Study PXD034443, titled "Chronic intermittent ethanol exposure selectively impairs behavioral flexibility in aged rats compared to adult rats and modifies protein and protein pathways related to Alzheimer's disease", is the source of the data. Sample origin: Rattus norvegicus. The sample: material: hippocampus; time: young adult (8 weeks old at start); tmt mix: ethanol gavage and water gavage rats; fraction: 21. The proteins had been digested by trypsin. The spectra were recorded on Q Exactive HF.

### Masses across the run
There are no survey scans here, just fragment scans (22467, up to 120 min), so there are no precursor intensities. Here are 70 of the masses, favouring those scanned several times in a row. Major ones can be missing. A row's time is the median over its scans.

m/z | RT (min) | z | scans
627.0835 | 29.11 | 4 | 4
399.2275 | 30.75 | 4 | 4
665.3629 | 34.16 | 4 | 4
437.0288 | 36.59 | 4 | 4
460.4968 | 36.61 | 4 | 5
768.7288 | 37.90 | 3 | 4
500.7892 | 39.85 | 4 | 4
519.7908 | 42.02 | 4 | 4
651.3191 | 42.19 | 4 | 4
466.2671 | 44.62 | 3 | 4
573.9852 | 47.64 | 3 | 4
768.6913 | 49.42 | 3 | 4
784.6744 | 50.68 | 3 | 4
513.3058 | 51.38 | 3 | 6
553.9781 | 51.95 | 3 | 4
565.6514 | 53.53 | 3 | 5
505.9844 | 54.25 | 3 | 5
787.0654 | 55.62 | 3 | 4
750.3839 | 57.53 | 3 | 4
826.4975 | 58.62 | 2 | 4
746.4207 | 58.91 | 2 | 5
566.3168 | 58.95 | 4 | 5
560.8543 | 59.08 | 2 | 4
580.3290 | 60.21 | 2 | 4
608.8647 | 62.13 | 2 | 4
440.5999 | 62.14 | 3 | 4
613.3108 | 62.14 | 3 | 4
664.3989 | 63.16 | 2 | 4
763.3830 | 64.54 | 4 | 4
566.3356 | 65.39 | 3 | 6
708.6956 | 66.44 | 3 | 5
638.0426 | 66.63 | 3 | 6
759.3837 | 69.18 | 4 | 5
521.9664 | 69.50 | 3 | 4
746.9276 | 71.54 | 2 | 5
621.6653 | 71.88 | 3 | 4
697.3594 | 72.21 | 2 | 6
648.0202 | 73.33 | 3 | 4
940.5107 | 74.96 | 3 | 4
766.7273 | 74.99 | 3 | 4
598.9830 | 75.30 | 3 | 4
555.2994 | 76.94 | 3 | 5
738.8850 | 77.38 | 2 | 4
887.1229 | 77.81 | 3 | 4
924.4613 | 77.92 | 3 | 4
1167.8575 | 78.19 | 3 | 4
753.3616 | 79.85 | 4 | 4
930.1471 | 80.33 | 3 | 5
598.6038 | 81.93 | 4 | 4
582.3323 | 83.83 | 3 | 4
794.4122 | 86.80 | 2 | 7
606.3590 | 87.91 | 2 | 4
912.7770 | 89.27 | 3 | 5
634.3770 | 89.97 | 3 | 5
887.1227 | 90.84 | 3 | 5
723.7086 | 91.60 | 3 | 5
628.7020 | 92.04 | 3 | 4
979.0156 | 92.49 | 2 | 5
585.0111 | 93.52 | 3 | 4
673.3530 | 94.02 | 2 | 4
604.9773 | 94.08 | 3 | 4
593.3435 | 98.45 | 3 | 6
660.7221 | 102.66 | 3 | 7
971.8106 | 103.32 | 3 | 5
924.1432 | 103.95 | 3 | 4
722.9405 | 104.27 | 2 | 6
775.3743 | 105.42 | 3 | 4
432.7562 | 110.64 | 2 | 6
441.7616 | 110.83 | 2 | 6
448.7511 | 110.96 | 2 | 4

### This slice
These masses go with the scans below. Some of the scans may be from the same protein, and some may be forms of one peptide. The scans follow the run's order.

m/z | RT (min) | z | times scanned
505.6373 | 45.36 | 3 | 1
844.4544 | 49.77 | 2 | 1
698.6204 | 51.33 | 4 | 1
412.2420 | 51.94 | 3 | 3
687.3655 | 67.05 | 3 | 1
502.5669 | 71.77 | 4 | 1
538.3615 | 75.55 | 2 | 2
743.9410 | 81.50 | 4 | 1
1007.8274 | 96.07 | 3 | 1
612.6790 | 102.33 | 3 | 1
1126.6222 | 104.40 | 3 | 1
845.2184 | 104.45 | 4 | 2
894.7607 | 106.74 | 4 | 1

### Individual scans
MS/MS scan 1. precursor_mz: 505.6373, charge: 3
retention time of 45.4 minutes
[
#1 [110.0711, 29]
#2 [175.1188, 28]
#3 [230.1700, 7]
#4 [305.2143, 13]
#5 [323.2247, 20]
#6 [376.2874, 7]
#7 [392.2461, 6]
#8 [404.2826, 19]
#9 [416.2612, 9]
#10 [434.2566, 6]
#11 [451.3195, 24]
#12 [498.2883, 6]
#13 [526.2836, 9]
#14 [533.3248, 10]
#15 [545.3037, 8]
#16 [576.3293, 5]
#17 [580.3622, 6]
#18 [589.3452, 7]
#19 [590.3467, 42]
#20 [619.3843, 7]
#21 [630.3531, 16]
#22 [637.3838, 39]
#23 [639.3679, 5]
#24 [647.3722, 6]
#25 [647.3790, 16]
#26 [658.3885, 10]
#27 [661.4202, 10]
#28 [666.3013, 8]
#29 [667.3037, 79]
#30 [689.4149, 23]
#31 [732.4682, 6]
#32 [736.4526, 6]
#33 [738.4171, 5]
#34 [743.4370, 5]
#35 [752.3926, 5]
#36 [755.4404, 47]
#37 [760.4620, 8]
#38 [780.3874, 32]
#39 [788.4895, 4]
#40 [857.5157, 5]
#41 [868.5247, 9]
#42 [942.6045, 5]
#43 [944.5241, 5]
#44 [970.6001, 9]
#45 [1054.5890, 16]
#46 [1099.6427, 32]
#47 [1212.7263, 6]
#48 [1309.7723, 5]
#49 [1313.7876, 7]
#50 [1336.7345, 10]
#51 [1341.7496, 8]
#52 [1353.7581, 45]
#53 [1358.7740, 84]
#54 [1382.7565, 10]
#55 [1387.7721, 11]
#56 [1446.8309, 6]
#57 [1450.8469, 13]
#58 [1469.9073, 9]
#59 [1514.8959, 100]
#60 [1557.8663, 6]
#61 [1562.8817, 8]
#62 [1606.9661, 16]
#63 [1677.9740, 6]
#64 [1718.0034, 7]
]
Identified fragments:
- 175.1188: y1+
- 305.2143: intact tag
- 416.2612: y3+
- 545.3037: y4+
- 619.3843: a3+
- 630.3531: b3-NH3+
- 647.3790: b3+
- 658.3885: y5+
- 732.4682: a4+
- 738.4171: y6-NH3+
- 743.4370: b4-NH3+
- 755.4404: y6+
- 760.4620: b4+
- 857.5157: b5+
- 868.5247: y7+
- 942.6045: a6+
- 970.6001: b6+
- 1054.5890: y9+
- 1099.6427: b7+
- 1212.7263: b8+
- 1514.8959: precursor+
Assignment: [+304.2071]-RGEIPLELQR
Probability correct: 0.99
Source protein: UBX domain-containing protein 2B (Ubxn2b, P0C627)

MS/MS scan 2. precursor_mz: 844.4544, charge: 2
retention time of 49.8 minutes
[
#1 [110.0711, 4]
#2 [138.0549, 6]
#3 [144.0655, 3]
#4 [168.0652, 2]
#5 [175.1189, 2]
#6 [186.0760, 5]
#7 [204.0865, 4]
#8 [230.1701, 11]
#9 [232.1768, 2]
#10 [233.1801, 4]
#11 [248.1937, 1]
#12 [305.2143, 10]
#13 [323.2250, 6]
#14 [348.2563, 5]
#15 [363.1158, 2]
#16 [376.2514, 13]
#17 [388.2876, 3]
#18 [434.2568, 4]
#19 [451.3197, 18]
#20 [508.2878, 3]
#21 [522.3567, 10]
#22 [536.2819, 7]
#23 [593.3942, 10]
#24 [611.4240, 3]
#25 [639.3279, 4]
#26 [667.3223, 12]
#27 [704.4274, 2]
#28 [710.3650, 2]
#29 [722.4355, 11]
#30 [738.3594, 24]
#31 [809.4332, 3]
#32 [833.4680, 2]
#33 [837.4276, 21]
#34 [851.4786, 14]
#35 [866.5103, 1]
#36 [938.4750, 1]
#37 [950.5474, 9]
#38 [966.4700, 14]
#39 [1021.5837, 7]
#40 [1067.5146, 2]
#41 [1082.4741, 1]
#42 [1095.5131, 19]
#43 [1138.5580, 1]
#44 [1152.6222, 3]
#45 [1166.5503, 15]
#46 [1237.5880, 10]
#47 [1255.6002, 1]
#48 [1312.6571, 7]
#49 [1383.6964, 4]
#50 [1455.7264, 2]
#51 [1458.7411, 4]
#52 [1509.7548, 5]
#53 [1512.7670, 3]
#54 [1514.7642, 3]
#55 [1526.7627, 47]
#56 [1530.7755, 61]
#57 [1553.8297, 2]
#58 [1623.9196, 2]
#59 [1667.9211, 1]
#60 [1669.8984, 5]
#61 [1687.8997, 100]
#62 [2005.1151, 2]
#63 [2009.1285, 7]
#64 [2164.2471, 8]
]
Identified fragments:
- 305.2143: intact tag
- 348.2563: a1+
- 363.1158: int. C[+57.0215]MA
- 376.2514: b1+
- 451.3197: y1+
- 508.2878: a2+
- 522.3567: y2+
- 536.2819: b2+
- 593.3942: y3+
- 639.3279: a3+
- 667.3223: b3+
- 704.4274: y4-H2O+
- 710.3650: a4+
- 722.4355: y4+
- 738.3594: b4+
- 809.4332: a5+
- 833.4680: y5-H2O+
- 837.4276: b5+
- 851.4786: y5+
- 938.4750: a6+
- 950.5474: y6+
- 966.4700: b6+
- 1021.5837: y7+
- 1067.5146: a7+
- 1095.5131: b7+
- 1138.5580: a8+
- 1152.6222: y8+
- 1166.5503: b8+
- 1237.5880: b9+
- 1312.6571: y9+
- 1687.8997: precursor+
Assignment: [+304.2071]-AC[+57.0215]MAVEEAAK[+304.2071]
Probability correct: 0.99
Source protein: Zinc finger, SWIM-type containing 8 (Zswim8, A0A8I6B124)

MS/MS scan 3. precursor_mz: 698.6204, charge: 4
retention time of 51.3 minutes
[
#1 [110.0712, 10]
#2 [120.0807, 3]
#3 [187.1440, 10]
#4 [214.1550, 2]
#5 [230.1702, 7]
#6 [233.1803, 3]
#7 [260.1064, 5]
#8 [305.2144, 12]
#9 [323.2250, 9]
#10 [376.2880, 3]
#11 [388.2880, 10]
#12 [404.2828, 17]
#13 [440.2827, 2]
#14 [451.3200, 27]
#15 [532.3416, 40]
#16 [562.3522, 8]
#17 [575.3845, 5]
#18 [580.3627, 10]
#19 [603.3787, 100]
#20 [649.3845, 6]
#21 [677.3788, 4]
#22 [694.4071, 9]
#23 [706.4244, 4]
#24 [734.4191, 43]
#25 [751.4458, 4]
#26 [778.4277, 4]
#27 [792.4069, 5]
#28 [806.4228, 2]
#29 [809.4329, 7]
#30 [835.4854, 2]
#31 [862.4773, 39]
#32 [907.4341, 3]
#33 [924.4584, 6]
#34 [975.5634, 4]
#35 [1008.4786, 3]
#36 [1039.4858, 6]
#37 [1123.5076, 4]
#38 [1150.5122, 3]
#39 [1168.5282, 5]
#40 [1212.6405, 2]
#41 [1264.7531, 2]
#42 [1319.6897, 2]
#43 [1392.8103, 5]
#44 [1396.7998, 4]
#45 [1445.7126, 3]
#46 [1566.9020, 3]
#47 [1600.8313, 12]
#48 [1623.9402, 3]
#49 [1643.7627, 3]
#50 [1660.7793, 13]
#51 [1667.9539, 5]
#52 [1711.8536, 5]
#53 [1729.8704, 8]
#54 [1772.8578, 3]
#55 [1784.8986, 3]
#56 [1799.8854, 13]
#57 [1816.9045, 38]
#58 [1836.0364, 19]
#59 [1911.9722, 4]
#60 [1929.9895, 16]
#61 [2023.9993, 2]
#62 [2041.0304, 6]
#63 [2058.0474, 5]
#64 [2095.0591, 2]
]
Identified fragments:
- 260.1064: int. MQ
- 305.2144: intact tag
- 376.2880: a1+
- 404.2828: b1+
- 451.3200: y1+
- 532.3416: b2+
- 562.3522: y2-H2O+
- 575.3845: a3+
- 580.3627: y2+
- 603.3787: b3+
- 649.3845: int. SEK[+304.2071]
- 677.3788: y3-NH3+
- 694.4071: y3+
- 706.4244: a4+
- 734.4191: b4+
- 778.4277: int. SEK[+304.2071]E
- 792.4069: y4-NH3+
- 806.4228: int. EK[+304.2071]ED
- 809.4329: y4+
- 862.4773: b5+
- 907.4341: y5-NH3+
- 924.4584: y5+
- 975.5634: b6+
- 1039.4858: y6+
- 1150.5122: y7-H2O+
- 1168.5282: y7+
- 1600.8313: y8+
- 1623.9402: b9+
- 1711.8536: y9-H2O+
- 1729.8704: y9+
- 1799.8854: y10-NH3+
- 1816.9045: y10+
- 1911.9722: y11-H2O+
- 1929.9895: y11+
- 2041.0304: y12-NH3+
- 2058.0474: y12+
Assignment: [+304.2071]-VQAMQISEK[+304.2071]EDDDNEK[+304.2071]
Probability correct: 0.99
Source protein: Protein CDV3 homolog (Cdv3, Q5XIM5)

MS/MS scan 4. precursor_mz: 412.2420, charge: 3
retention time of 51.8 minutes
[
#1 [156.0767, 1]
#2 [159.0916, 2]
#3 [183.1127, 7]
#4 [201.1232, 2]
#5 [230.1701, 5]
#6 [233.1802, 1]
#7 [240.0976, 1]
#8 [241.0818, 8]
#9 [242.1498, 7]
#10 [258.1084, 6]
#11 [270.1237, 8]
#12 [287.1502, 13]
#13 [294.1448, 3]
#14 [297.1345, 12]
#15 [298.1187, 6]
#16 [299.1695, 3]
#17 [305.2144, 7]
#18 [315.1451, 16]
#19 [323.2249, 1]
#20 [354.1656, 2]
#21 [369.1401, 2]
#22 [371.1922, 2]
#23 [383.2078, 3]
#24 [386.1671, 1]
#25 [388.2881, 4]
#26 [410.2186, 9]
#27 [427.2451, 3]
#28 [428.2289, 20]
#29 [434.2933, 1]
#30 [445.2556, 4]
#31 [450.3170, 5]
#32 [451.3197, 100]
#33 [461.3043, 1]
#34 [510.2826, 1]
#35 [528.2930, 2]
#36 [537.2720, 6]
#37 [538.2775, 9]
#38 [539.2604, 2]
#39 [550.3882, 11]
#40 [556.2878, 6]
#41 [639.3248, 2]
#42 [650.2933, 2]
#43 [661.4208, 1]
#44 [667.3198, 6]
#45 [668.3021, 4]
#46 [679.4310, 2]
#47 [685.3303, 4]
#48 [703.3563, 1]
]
Identified fragments:
- 159.0916: W immonium
- 240.0976: int. QE-H2O
- 242.1498: int. LQ
- 258.1084: int. QE
- 287.1502: a2+
- 297.1345: b2-H2O+
- 298.1187: b2-NH3+
- 305.2144: intact tag
- 315.1451: b2+
- 371.1922: int. LQE
- 410.2186: b3-H2O+
- 428.2289: b3+
- 434.2933: y1-NH3+
- 451.3197: y1+
- 528.2930: a4+
- 538.2775: b4-H2O+
- 539.2604: b4-NH3+
- 550.3882: y2+
- 556.2878: b4+
- 661.4208: y3-H2O+
- 667.3198: b5-H2O+
- 668.3021: b5-NH3+
- 679.4310: y3+
- 685.3303: b5+
Assignment: QWLQEVK[+304.2071]
Probability correct: 0.99
Source protein: Aspartate aminotransferase, mitochondrial (Got2, P00507)

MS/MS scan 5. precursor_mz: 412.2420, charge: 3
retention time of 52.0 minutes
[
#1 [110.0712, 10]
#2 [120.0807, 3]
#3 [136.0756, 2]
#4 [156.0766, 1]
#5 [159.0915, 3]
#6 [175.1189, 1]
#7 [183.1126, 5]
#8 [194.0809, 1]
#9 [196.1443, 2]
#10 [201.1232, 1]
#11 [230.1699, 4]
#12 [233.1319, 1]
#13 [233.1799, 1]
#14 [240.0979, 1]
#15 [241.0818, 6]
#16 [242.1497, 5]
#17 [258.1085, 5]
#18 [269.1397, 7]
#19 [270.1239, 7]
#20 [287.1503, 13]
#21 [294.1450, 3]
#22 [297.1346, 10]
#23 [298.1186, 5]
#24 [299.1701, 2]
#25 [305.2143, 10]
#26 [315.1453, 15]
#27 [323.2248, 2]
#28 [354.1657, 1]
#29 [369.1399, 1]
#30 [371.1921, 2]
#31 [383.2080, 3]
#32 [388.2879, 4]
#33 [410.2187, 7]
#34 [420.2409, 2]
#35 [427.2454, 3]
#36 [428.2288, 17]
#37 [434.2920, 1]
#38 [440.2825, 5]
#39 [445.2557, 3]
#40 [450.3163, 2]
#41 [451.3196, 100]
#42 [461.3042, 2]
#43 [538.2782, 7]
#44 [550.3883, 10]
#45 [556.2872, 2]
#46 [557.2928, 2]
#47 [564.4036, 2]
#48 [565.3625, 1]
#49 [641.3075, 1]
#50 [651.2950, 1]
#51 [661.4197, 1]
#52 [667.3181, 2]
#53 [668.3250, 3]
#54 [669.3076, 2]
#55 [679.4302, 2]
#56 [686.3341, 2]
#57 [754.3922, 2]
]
Same precursor as scan 4 and at about the same time. The peaks in common include scan 4's b2+, b3+, b4+, y1+, y2+ and y3+.
Identified fragments:
- 159.0915: W immonium
- 240.0979: int. QE-H2O
- 242.1497: int. LQ
- 258.1085: int. QE
- 287.1503: a2+
- 297.1346: b2-H2O+
- 298.1186: b2-NH3+
- 305.2143: intact tag
- 315.1453: b2+
- 371.1921: int. LQE
- 410.2187: b3-H2O+
- 428.2288: b3+
- 434.2920: y1-NH3+
- 451.3196: y1+
- 538.2782: b4-H2O+
- 550.3883: y2+
- 556.2872: b4+
- 661.4197: y3-H2O+
- 667.3181: b5-H2O+
- 679.4302: y3+
Assignment: QWLQEVK[+304.2071]
Probability correct: 0.99
Source protein: Aspartate aminotransferase, mitochondrial (Got2, P00507)

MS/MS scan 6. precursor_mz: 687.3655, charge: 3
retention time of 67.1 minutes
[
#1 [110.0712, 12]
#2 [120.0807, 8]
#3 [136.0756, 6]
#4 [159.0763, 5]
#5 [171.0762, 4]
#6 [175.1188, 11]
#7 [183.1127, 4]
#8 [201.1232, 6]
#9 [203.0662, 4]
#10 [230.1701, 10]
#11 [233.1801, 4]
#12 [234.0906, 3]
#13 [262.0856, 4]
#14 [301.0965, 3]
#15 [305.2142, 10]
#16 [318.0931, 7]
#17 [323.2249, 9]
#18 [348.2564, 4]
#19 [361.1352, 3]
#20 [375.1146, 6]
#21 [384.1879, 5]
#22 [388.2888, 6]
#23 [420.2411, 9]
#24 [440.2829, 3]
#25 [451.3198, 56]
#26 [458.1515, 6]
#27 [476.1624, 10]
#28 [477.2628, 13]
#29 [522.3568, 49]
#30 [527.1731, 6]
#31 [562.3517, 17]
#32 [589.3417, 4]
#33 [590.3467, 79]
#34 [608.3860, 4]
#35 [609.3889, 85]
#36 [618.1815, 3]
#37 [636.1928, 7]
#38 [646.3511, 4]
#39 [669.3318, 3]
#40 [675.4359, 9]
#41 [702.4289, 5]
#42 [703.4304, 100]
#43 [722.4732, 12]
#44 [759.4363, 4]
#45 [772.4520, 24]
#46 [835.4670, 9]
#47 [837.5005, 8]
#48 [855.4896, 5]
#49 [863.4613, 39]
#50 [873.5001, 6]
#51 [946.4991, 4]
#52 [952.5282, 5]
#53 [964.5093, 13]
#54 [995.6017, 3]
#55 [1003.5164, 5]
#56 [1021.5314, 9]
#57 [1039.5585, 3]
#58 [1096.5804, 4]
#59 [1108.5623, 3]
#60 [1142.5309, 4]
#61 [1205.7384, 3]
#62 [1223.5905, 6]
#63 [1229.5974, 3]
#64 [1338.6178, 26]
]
Identified fragments:
- 159.0763: int. TG
- 183.1127: int. LS-H2O
- 201.1232: int. LS
- 203.0662: int. SD
- 234.0906: int. C[+57.0215]T-CO
- 262.0856: int. C[+57.0215]T
- 305.2142: intact tag
- 318.0931: int. SDD
- 361.1352: int. TGSD
- 375.1146: int. GSDD
- 420.2411: b1+
- 451.3198: y1+
- 477.2628: b2+
- 522.3568: y2+
- 562.3517: a3+
- 590.3467: b3+
- 609.3889: y3+
- 675.4359: a4+
- 703.4304: b4+
- 722.4732: y4+
- 835.4670: a5+
- 837.5005: y5+
- 863.4613: b5+
- 946.4991: b6-H2O+
- 952.5282: y6+
- 964.5093: b6+
- 1003.5164: b7-H2O+
- 1021.5314: b7+
- 1039.5585: y7+
- 1096.5804: y8+
- 1108.5623: b8+
- 1223.5905: b9+
- 1338.6178: b10+
Assignment: [+304.2071]-DGLLC[+57.0215]TGSDDLSAK[+304.2071]
Probability correct: 0.99
Source protein: F-box/WD repeat-containing protein 2 (Fbxw2, B2RZ17)

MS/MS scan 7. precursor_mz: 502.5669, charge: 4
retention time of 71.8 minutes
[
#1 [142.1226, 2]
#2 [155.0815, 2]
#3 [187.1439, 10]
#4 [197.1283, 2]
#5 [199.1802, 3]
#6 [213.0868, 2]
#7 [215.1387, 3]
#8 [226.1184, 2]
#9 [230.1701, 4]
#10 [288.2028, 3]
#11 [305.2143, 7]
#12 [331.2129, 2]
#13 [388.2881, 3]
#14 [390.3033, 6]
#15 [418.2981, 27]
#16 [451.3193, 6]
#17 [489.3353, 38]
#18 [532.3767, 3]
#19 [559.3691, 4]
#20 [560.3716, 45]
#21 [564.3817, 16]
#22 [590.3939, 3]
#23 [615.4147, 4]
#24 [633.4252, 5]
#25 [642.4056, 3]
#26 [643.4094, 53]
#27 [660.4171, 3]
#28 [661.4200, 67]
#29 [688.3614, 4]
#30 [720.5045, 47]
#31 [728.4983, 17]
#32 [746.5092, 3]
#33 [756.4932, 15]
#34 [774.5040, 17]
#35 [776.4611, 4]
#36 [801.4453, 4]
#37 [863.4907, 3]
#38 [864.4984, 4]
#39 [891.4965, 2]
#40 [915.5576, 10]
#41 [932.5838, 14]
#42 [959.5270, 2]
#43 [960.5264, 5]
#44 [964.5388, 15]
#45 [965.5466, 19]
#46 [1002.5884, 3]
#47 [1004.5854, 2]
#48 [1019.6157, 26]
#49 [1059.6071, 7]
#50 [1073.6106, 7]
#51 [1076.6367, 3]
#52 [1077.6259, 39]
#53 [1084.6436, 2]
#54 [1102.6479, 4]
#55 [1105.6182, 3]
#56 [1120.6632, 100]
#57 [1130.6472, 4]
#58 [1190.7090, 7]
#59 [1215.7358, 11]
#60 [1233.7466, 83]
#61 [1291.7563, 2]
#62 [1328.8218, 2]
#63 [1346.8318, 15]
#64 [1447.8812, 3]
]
Identified fragments:
- 187.1439: int. TI-CO
- 197.1283: int. TI-H2O
- 213.0868: int. PD
- 215.1387: int. TI
- 305.2143: intact tag
- 390.3033: a1+
- 418.2981: b1+
- 451.3193: y1+
- 489.3353: b2+
- 532.3767: a3+
- 560.3716: b3+
- 590.3939: y2-NH3+
- 633.4252: a4+
- 643.4094: b4-H2O+
- 661.4200: b4+
- 720.5045: y3+
- 746.5092: a5+
- 756.4932: b5-H2O+
- 774.5040: b5+
- 915.5576: y5-NH3+
- 932.5838: y5+
- 1002.5884: y6-NH3+
- 1019.6157: y6+
- 1102.6479: y7-H2O+
- 1120.6632: y7+
- 1215.7358: y8-H2O+
- 1233.7466: y8+
- 1328.8218: y9-H2O+
- 1346.8318: y9+
- 1447.8812: y10+
Assignment: [+304.2071]-IAATILTSPDLRK[+304.2071]
Probability correct: 0.99
Source protein: Aspartate aminotransferase, mitochondrial (Got2, P00507)

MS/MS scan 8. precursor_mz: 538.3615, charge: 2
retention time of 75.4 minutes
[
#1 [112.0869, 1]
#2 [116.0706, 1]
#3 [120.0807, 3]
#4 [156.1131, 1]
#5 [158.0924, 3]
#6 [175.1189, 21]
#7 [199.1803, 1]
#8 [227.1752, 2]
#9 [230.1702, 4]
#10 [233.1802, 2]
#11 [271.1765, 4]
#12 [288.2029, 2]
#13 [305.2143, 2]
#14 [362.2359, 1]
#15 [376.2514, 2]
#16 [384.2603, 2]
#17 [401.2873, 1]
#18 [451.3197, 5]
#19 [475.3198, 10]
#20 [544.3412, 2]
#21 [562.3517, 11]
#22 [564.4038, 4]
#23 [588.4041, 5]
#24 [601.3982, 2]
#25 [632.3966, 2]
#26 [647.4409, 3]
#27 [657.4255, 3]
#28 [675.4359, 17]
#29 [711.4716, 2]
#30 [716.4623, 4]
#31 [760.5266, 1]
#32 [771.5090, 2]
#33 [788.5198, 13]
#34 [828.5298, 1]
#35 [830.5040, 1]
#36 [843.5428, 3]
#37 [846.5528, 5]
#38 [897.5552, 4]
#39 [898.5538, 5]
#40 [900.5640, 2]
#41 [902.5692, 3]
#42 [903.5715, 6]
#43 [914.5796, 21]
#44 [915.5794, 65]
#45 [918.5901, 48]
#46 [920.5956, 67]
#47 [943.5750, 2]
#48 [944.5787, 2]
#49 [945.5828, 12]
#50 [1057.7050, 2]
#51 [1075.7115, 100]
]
Identified fragments:
- 112.0869: R-NH3 immonium
- 158.0924: y1-NH3+
- 175.1189: y1+
- 271.1765: y2-NH3+
- 288.2029: y2+
- 305.2143: intact tag
- 362.2359: b1+
- 384.2603: y3-NH3+
- 401.2873: y3+
- 475.3198: b2+
- 544.3412: b3-H2O+
- 562.3517: b3+
- 601.3982: y5+
- 647.4409: a4+
- 657.4255: b4-H2O+
- 675.4359: b4+
- 760.5266: a5+
- 788.5198: b5+
- 1075.7115: precursor+
Assignment: [+304.2071]-GLSILLR
Probability correct: 0.40
Alternative assignments: [+304.2071]-GISIILR (confidence 0.40); [+304.2071]-AVSLLLR (confidence 0.15)
Source protein: Kv channel-interacting protein 4 (Kcnip4, Q99MG9) (or a close relative), if the peptide is right

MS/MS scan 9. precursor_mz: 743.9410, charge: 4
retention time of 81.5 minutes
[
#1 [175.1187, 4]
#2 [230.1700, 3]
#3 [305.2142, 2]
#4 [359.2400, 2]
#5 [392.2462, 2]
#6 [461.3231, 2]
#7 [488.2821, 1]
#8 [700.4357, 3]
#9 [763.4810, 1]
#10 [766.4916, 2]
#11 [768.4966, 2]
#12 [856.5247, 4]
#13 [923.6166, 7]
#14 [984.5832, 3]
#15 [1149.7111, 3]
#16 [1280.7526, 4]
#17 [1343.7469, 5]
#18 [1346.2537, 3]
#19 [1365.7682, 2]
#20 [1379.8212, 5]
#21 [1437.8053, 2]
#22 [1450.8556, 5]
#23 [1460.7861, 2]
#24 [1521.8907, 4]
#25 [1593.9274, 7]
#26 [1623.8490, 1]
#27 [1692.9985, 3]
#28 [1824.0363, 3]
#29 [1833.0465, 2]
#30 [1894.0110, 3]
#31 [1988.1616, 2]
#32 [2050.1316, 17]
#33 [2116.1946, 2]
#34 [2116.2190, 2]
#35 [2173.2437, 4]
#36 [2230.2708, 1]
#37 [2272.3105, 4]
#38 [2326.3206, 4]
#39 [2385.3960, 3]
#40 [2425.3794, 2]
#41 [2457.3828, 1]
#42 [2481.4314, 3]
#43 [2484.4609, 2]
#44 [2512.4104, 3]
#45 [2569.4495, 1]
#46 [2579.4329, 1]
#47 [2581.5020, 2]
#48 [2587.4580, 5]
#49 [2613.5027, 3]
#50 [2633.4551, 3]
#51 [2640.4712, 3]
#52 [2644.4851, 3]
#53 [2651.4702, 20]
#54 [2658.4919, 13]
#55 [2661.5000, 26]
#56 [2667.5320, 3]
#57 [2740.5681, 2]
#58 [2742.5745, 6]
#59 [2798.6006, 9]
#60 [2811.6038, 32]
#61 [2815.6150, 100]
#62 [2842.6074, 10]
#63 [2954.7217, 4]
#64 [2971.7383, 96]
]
Identified fragments: none made
Assignment: unassigned

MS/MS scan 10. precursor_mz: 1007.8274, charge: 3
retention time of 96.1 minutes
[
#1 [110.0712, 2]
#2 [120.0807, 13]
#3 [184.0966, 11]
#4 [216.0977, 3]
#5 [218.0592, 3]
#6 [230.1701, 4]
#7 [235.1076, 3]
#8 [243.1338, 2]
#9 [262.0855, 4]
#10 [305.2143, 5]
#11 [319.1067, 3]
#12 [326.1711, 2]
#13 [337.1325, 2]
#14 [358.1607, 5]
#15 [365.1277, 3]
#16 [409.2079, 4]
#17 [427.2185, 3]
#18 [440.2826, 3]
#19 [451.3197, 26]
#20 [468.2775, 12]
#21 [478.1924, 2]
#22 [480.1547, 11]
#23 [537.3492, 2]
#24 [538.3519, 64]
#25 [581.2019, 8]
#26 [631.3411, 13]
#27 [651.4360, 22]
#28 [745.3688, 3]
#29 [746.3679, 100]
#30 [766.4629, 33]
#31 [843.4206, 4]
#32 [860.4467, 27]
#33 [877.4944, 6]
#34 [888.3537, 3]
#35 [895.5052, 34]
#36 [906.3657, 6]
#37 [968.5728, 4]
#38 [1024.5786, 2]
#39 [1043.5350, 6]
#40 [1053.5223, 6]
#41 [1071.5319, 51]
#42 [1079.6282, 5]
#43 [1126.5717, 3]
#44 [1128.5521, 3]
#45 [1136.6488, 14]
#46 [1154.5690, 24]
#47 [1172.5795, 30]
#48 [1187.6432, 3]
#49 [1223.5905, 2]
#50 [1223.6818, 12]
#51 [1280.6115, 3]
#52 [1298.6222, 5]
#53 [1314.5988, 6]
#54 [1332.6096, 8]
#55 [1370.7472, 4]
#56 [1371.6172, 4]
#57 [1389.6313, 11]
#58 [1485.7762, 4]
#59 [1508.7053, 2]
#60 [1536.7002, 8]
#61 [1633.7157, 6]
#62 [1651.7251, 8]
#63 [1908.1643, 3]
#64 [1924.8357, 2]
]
Identified fragments:
- 120.0807: F immonium
- 216.0977: int. SGA
- 218.0592: int. C[+57.0215]G
- 235.1076: int. FS
- 243.1338: int. LE
- 262.0855: int. TC[+57.0215]
- 305.2143: intact tag
- 319.1067: int. TC[+57.0215]G
- 326.1711: int. PK[+100.0160]
- 358.1607: int. LED
- 365.1277: int. C[+57.0215]GF
- 409.2079: int. PK[+100.0160]T-H2O
- 427.2185: int. PK[+100.0160]T
- 440.2826: a1+
- 451.3197: y1+
- 468.2775: b1+
- 480.1547: int. C[+57.0215]GFD
- 538.3519: y2+
- 631.3411: b2+
- 651.4360: y3+
- 746.3679: b3+
- 766.4629: y4+
- 843.4206: b4+
- 877.4944: y5-H2O+
- 895.5052: y5+
- 1043.5350: a5+
- 1053.5223: b5-H2O+
- 1071.5319: b5+
- 1079.6282: y7+
- 1136.6488: y8+
- 1154.5690: b6-H2O+
- 1172.5795: b6+
- 1223.6818: y9+
- 1314.5988: b7-H2O+
- 1332.6096: b7+
- 1370.7472: y10+
- 1371.6172: b8-H2O+
- 1389.6313: b8+
- 1485.7762: y11+
- 1508.7053: a9+
- 1536.7002: b9+
- 1633.7157: b10-H2O+
- 1651.7251: b10+
- 1924.8357: b13-H2O+
Assignment: [+304.2071]-YYDPK[+100.0160]TC[+57.0215]GFDFSGALEDISK[+304.2071]
Probability correct: 0.90
Source protein: Aspartate aminotransferase, mitochondrial (Got2, P00507)

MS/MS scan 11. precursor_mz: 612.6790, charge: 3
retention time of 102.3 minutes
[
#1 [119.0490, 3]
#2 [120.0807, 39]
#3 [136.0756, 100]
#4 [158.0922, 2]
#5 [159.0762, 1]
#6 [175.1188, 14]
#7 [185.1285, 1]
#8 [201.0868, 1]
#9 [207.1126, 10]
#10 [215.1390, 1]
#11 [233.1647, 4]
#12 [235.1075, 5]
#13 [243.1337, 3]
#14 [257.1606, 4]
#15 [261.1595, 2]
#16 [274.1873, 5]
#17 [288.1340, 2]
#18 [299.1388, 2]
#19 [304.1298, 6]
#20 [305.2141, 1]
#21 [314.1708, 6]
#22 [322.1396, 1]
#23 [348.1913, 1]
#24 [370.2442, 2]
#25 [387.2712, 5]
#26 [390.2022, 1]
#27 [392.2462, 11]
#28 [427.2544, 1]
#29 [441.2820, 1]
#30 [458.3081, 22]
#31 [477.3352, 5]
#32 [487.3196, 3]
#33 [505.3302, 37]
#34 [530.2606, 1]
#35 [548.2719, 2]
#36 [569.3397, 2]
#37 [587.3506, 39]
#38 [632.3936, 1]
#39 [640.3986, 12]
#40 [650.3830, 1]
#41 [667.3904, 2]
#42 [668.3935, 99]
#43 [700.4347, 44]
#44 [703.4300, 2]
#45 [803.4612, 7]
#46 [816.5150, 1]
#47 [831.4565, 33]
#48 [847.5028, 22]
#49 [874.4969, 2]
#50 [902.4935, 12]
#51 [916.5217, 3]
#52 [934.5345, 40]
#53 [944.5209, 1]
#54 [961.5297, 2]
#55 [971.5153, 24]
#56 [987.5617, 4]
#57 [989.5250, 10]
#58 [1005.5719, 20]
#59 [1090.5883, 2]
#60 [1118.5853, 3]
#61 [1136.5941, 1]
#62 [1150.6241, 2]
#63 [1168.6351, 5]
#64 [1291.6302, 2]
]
Identified fragments:
- 120.0807: F immonium
- 136.0756: Y immonium
- 158.0922: y1-NH3+
- 159.0762: int. AS
- 175.1188: y1+
- 185.1285: int. AL
- 201.0868: int. EA
- 207.1126: int. YA-CO
- 215.1390: int. LE-CO
- 233.1647: int. FL-CO
- 235.1075: int. YA
- 243.1337: int. LE
- 257.1606: y2-NH3+
- 261.1595: int. FL
- 274.1873: y2+
- 304.1298: int. YAS-H2O
- 305.2141: intact tag
- 314.1708: int. LEA
- 322.1396: int. YAS
- 348.1913: int. SFL
- 370.2442: y3-NH3+
- 387.2712: y3+
- 390.2022: int. FLE
- 392.2462: b1+
- 427.2544: int. LEAL
- 441.2820: y4-NH3+
- 458.3081: y4+
- 477.3352: a2+
- 487.3196: b2-H2O+
- 505.3302: b2+
- 569.3397: y5-H2O+
- 587.3506: y5+
- 640.3986: a3+
- 650.3830: b3-H2O+
- 668.3935: b3+
- 700.4347: y6+
- 803.4612: a4+
- 831.4565: b4+
- 847.5028: y7+
- 874.4969: a5+
- 902.4935: b5+
- 916.5217: y8-H2O+
- 934.5345: y8+
- 961.5297: a6+
- 971.5153: b6-H2O+
- 987.5617: y9-H2O+
- 989.5250: b6+
- 1005.5719: y9+
- 1118.5853: b7-H2O+
- 1136.5941: b7+
- 1150.6241: y10-H2O+
- 1168.6351: y10+
Assignment: [+304.2071]-SLYYASFLEALVR
Probability correct: 0.99
Source protein: Eukaryotic translation initiation factor 3 subunit J (Eif3j, A0JPM9)

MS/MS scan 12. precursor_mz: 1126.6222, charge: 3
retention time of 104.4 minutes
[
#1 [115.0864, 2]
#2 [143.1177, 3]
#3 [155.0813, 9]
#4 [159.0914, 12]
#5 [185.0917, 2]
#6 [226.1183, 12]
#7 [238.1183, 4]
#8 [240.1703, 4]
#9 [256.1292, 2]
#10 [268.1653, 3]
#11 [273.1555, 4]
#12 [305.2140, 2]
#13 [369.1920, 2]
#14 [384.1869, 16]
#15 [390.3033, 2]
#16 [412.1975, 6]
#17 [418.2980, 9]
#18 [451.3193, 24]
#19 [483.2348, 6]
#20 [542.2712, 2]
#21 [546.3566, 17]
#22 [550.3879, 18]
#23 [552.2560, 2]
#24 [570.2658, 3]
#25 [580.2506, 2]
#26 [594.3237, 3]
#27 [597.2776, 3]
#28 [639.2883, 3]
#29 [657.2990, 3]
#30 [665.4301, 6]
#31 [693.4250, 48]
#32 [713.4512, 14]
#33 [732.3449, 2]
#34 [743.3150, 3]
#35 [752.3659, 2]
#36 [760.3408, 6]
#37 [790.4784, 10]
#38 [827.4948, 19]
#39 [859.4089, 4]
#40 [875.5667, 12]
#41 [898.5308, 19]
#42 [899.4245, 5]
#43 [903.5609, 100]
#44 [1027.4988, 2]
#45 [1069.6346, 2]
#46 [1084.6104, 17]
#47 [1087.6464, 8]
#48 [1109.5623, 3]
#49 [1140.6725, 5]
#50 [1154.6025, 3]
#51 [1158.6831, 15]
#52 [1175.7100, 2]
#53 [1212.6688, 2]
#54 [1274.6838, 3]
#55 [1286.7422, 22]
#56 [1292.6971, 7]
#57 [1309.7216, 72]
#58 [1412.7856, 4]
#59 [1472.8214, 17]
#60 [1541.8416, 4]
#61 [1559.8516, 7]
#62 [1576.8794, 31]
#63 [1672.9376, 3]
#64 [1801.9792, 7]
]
Identified fragments:
- 155.0813: int. PG
- 159.0914: W immonium
- 185.0917: int. PS
- 226.1183: int. PQ
- 238.1183: int. PSA-H2O
- 256.1292: int. PSA
- 268.1653: int. PGI
- 305.2140: intact tag
- 384.1869: int. PSAQ
- 390.3033: a1+
- 412.1975: int. PQW
- 418.2980: b1+
- 451.3193: y1+
- 483.2348: int. PQWA
- 546.3566: b2+
- 550.3879: y2+
- 570.2658: int. PSAQW
- 594.3237: int. PLPSAQ
- 597.2776: int. PQWAN
- 657.2990: int. PSAQWS
- 665.4301: a3+
- 693.4250: b3+
- 713.4512: y3+
- 760.3408: int. PQWANY
- 790.4784: b4+
- 827.4948: y4+
- 875.5667: a5+
- 898.5308: y5+
- 903.5609: b5+
- 1069.6346: b7-H2O+
- 1084.6104: y6+
- 1087.6464: b7+
- 1140.6725: b8-H2O+
- 1158.6831: b8+
- 1212.6688: y7+
- 1286.7422: b9+
- 1292.6971: y8-NH3+
- 1309.7216: y8+
- 1472.8214: b10+
- 1541.8416: b11-H2O+
- 1559.8516: b11+
- 1576.8794: y11+
- 1672.9376: b12+
- 1801.9792: b13+
Assignment: [+304.2071]-LQFPLPSAQWSLEPGIPQWANYVK[+304.2071]
Probability correct: 0.99
Source protein: Galactokinase (Galk1, A0A8I6ARU6)

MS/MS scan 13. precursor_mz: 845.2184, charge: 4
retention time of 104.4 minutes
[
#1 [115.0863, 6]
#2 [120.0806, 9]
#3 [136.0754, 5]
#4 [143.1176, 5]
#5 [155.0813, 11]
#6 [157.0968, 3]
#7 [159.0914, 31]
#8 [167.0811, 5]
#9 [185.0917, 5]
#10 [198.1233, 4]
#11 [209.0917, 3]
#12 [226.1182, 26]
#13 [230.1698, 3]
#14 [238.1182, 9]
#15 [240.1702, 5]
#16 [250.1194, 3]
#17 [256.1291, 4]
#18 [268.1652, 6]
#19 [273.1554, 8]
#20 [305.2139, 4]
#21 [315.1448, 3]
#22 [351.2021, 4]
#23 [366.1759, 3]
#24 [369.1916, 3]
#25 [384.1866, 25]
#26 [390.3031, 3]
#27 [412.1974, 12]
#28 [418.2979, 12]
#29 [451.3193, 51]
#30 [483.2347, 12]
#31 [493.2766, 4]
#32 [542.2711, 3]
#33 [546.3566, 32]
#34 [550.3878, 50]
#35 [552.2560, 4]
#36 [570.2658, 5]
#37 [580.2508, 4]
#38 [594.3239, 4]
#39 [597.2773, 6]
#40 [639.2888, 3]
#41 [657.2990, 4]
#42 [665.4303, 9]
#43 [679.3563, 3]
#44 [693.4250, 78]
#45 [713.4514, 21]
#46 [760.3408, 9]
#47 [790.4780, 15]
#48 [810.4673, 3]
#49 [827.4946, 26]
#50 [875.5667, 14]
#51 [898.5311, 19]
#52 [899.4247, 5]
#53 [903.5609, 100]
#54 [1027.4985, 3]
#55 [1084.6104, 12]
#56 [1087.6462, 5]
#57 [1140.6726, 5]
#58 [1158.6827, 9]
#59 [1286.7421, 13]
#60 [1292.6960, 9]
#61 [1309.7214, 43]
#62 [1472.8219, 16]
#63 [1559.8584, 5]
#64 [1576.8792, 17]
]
The same neutral mass as scan 12, at another charge and at about the same time. The peaks in common include that scan's y1+, y2+, y3+, y4+, y5+, y6+, y8+ and y11+.
Identified fragments:
- 120.0806: F immonium
- 136.0754: Y immonium
- 155.0813: int. PG
- 157.0968: int. PS-CO
- 159.0914: W immonium
- 167.0811: int. PS-H2O
- 185.0917: int. PS
- 198.1233: int. PQ-CO
- 226.1182: int. PQ
- 238.1182: int. PSA-H2O
- 256.1291: int. PSA
- 268.1652: int. PGI
- 305.2139: intact tag
- 315.1448: int. QW
- 384.1866: int. PSAQ
- 390.3031: a1+
- 412.1974: int. PQW
- 418.2979: b1+
- 451.3193: y1+
- 483.2347: int. PQWA
- 493.2766: int. PGIPQ
- 546.3566: b2+
- 550.3878: y2+
- 570.2658: int. PSAQW
- 594.3239: int. PLPSAQ
- 597.2773: int. PQWAN
- 657.2990: int. PSAQWS
- 665.4303: a3+
- 679.3563: int. PGIPQW
- 693.4250: b3+
- 713.4514: y3+
- 760.3408: int. PQWANY
- 790.4780: b4+
- 810.4673: y4-NH3+
- 827.4946: y4+
- 875.5667: a5+
- 898.5311: y5+
- 903.5609: b5+
- 1084.6104: y6+
- 1087.6462: b7+
- 1140.6726: b8-H2O+
- 1158.6827: b8+
- 1286.7421: b9+
- 1292.6960: y8-NH3+
- 1309.7214: y8+
- 1472.8219: b10+
- 1559.8584: b11+
- 1576.8792: y11+
Assignment: [+304.2071]-LQFPLPSAQWSLEPGIPQWANYVK[+304.2071]
Probability correct: 0.99
Source protein: Galactokinase (Galk1, A0A8I6ARU6)

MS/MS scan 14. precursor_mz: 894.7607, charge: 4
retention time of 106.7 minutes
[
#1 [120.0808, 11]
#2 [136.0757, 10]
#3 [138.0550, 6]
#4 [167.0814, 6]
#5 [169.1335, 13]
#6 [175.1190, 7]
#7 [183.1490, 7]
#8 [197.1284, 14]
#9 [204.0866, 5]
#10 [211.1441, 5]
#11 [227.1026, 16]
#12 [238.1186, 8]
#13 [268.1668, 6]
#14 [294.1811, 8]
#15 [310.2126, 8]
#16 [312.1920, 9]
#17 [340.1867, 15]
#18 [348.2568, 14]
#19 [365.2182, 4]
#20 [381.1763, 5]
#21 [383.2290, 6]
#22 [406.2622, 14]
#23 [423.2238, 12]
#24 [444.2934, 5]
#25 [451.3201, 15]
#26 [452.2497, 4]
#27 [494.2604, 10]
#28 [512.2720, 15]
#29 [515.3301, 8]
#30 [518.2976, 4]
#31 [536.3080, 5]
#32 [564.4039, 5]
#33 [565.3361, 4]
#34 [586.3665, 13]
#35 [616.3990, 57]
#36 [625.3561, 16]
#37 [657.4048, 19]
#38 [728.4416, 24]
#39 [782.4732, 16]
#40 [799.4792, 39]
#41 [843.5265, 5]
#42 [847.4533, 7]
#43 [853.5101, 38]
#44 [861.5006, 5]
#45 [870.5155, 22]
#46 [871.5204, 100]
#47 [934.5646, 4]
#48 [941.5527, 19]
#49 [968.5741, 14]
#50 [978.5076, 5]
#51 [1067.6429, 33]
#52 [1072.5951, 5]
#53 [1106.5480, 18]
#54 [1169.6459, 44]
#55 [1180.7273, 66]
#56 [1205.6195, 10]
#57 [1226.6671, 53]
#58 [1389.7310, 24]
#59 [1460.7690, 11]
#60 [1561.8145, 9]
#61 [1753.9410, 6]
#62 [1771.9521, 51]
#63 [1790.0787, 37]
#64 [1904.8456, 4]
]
Identified fragments:
- 136.0757: Y immonium
- 169.1335: int. PV-CO
- 175.1190: y1+
- 183.1490: int. PL-CO
- 197.1284: int. PV
- 211.1441: int. PL
- 227.1026: int. PE
- 268.1668: int. APV
- 294.1811: int. PLT-H2O
- 310.2126: int. PVL
- 312.1920: int. PLT
- 340.1867: int. LPE
- 383.2290: int. TAIP
- 406.2622: b1+
- 444.2934: y4+
- 452.2497: int. PSAPV
- 512.2720: int. PELTA
- 515.3301: y5+
- 536.3080: int. PVLPE
- 565.3361: int. PSAPVL
- 586.3665: y6+
- 616.3990: b3+
- 625.3561: int. PELTAI
- 657.4048: y7+
- 728.4416: y8+
- 782.4732: b5-H2O+
- 799.4792: y9+
- 843.5265: a6+
- 853.5101: b6-H2O+
- 870.5155: y10+
- 871.5204: b6+
- 941.5527: y11+
- 968.5741: b7+
- 1067.6429: b8+
- 1072.5951: y12+
- 1169.6459: y13+
- 1180.7273: b9+
- 1226.6671: y14+
- 1389.7310: y15+
- 1460.7690: y16+
- 1561.8145: y17+
- 1753.9410: y19-H2O+
- 1771.9521: y19+
Assignment: [+304.2071]-TPLPSAPVLPELTAIPLTAYGPMAAAAAAAAVVR
Probability correct: 0.99
Source protein: RNA-binding protein Musashi homolog 1 (Msi1, Q8K3P4)

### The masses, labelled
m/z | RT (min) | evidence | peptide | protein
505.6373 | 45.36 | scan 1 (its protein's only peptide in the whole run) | [+304.2071]-RGEIPLELQR | Ubxn2b (rests on one peptide)
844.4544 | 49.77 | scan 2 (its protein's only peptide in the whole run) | [+304.2071]-AC[+57.0215]MAVEEAAK[+304.2071] | Zswim8 (rests on one peptide)
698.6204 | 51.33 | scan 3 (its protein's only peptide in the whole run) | [+304.2071]-VQAMQISEK[+304.2071]EDDDNEK[+304.2071] | Cdv3 (rests on one peptide)
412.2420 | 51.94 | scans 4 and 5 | QWLQEVK[+304.2071] | Got2
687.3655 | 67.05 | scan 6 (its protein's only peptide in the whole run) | [+304.2071]-DGLLC[+57.0215]TGSDDLSAK[+304.2071] | Fbxw2 (rests on one peptide)
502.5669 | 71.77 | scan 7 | [+304.2071]-IAATILTSPDLRK[+304.2071] | Got2
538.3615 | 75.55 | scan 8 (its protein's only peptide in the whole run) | [+304.2071]-GLSILLR (only a guess) | Kcnip4 (or a close relative), if the peptide is right (rests on one peptide)
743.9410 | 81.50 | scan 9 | unknown | -
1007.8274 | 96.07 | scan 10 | [+304.2071]-YYDPK[+100.0160]TC[+57.0215]GFDFSGALEDISK[+304.2071] | Got2
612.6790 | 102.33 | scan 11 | [+304.2071]-SLYYASFLEALVR | Eif3j
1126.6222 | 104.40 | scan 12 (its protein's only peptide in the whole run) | [+304.2071]-LQFPLPSAQWSLEPGIPQWANYVK[+304.2071] | Galk1 (rests on one peptide)
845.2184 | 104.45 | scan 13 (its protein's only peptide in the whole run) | [+304.2071]-LQFPLPSAQWSLEPGIPQWANYVK[+304.2071] | Galk1 (rests on one peptide)
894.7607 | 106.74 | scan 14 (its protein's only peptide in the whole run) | [+304.2071]-TPLPSAPVLPELTAIPLTAYGPMAAAAAAAAVVR | Msi1 (rests on one peptide)

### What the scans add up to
- Scans 4, 5, 7 and 10: 3 peptides of Aspartate aminotransferase, mitochondrial (Got2, P00507). These scans cover residues 181-200 and 326-345 of its 430 residues.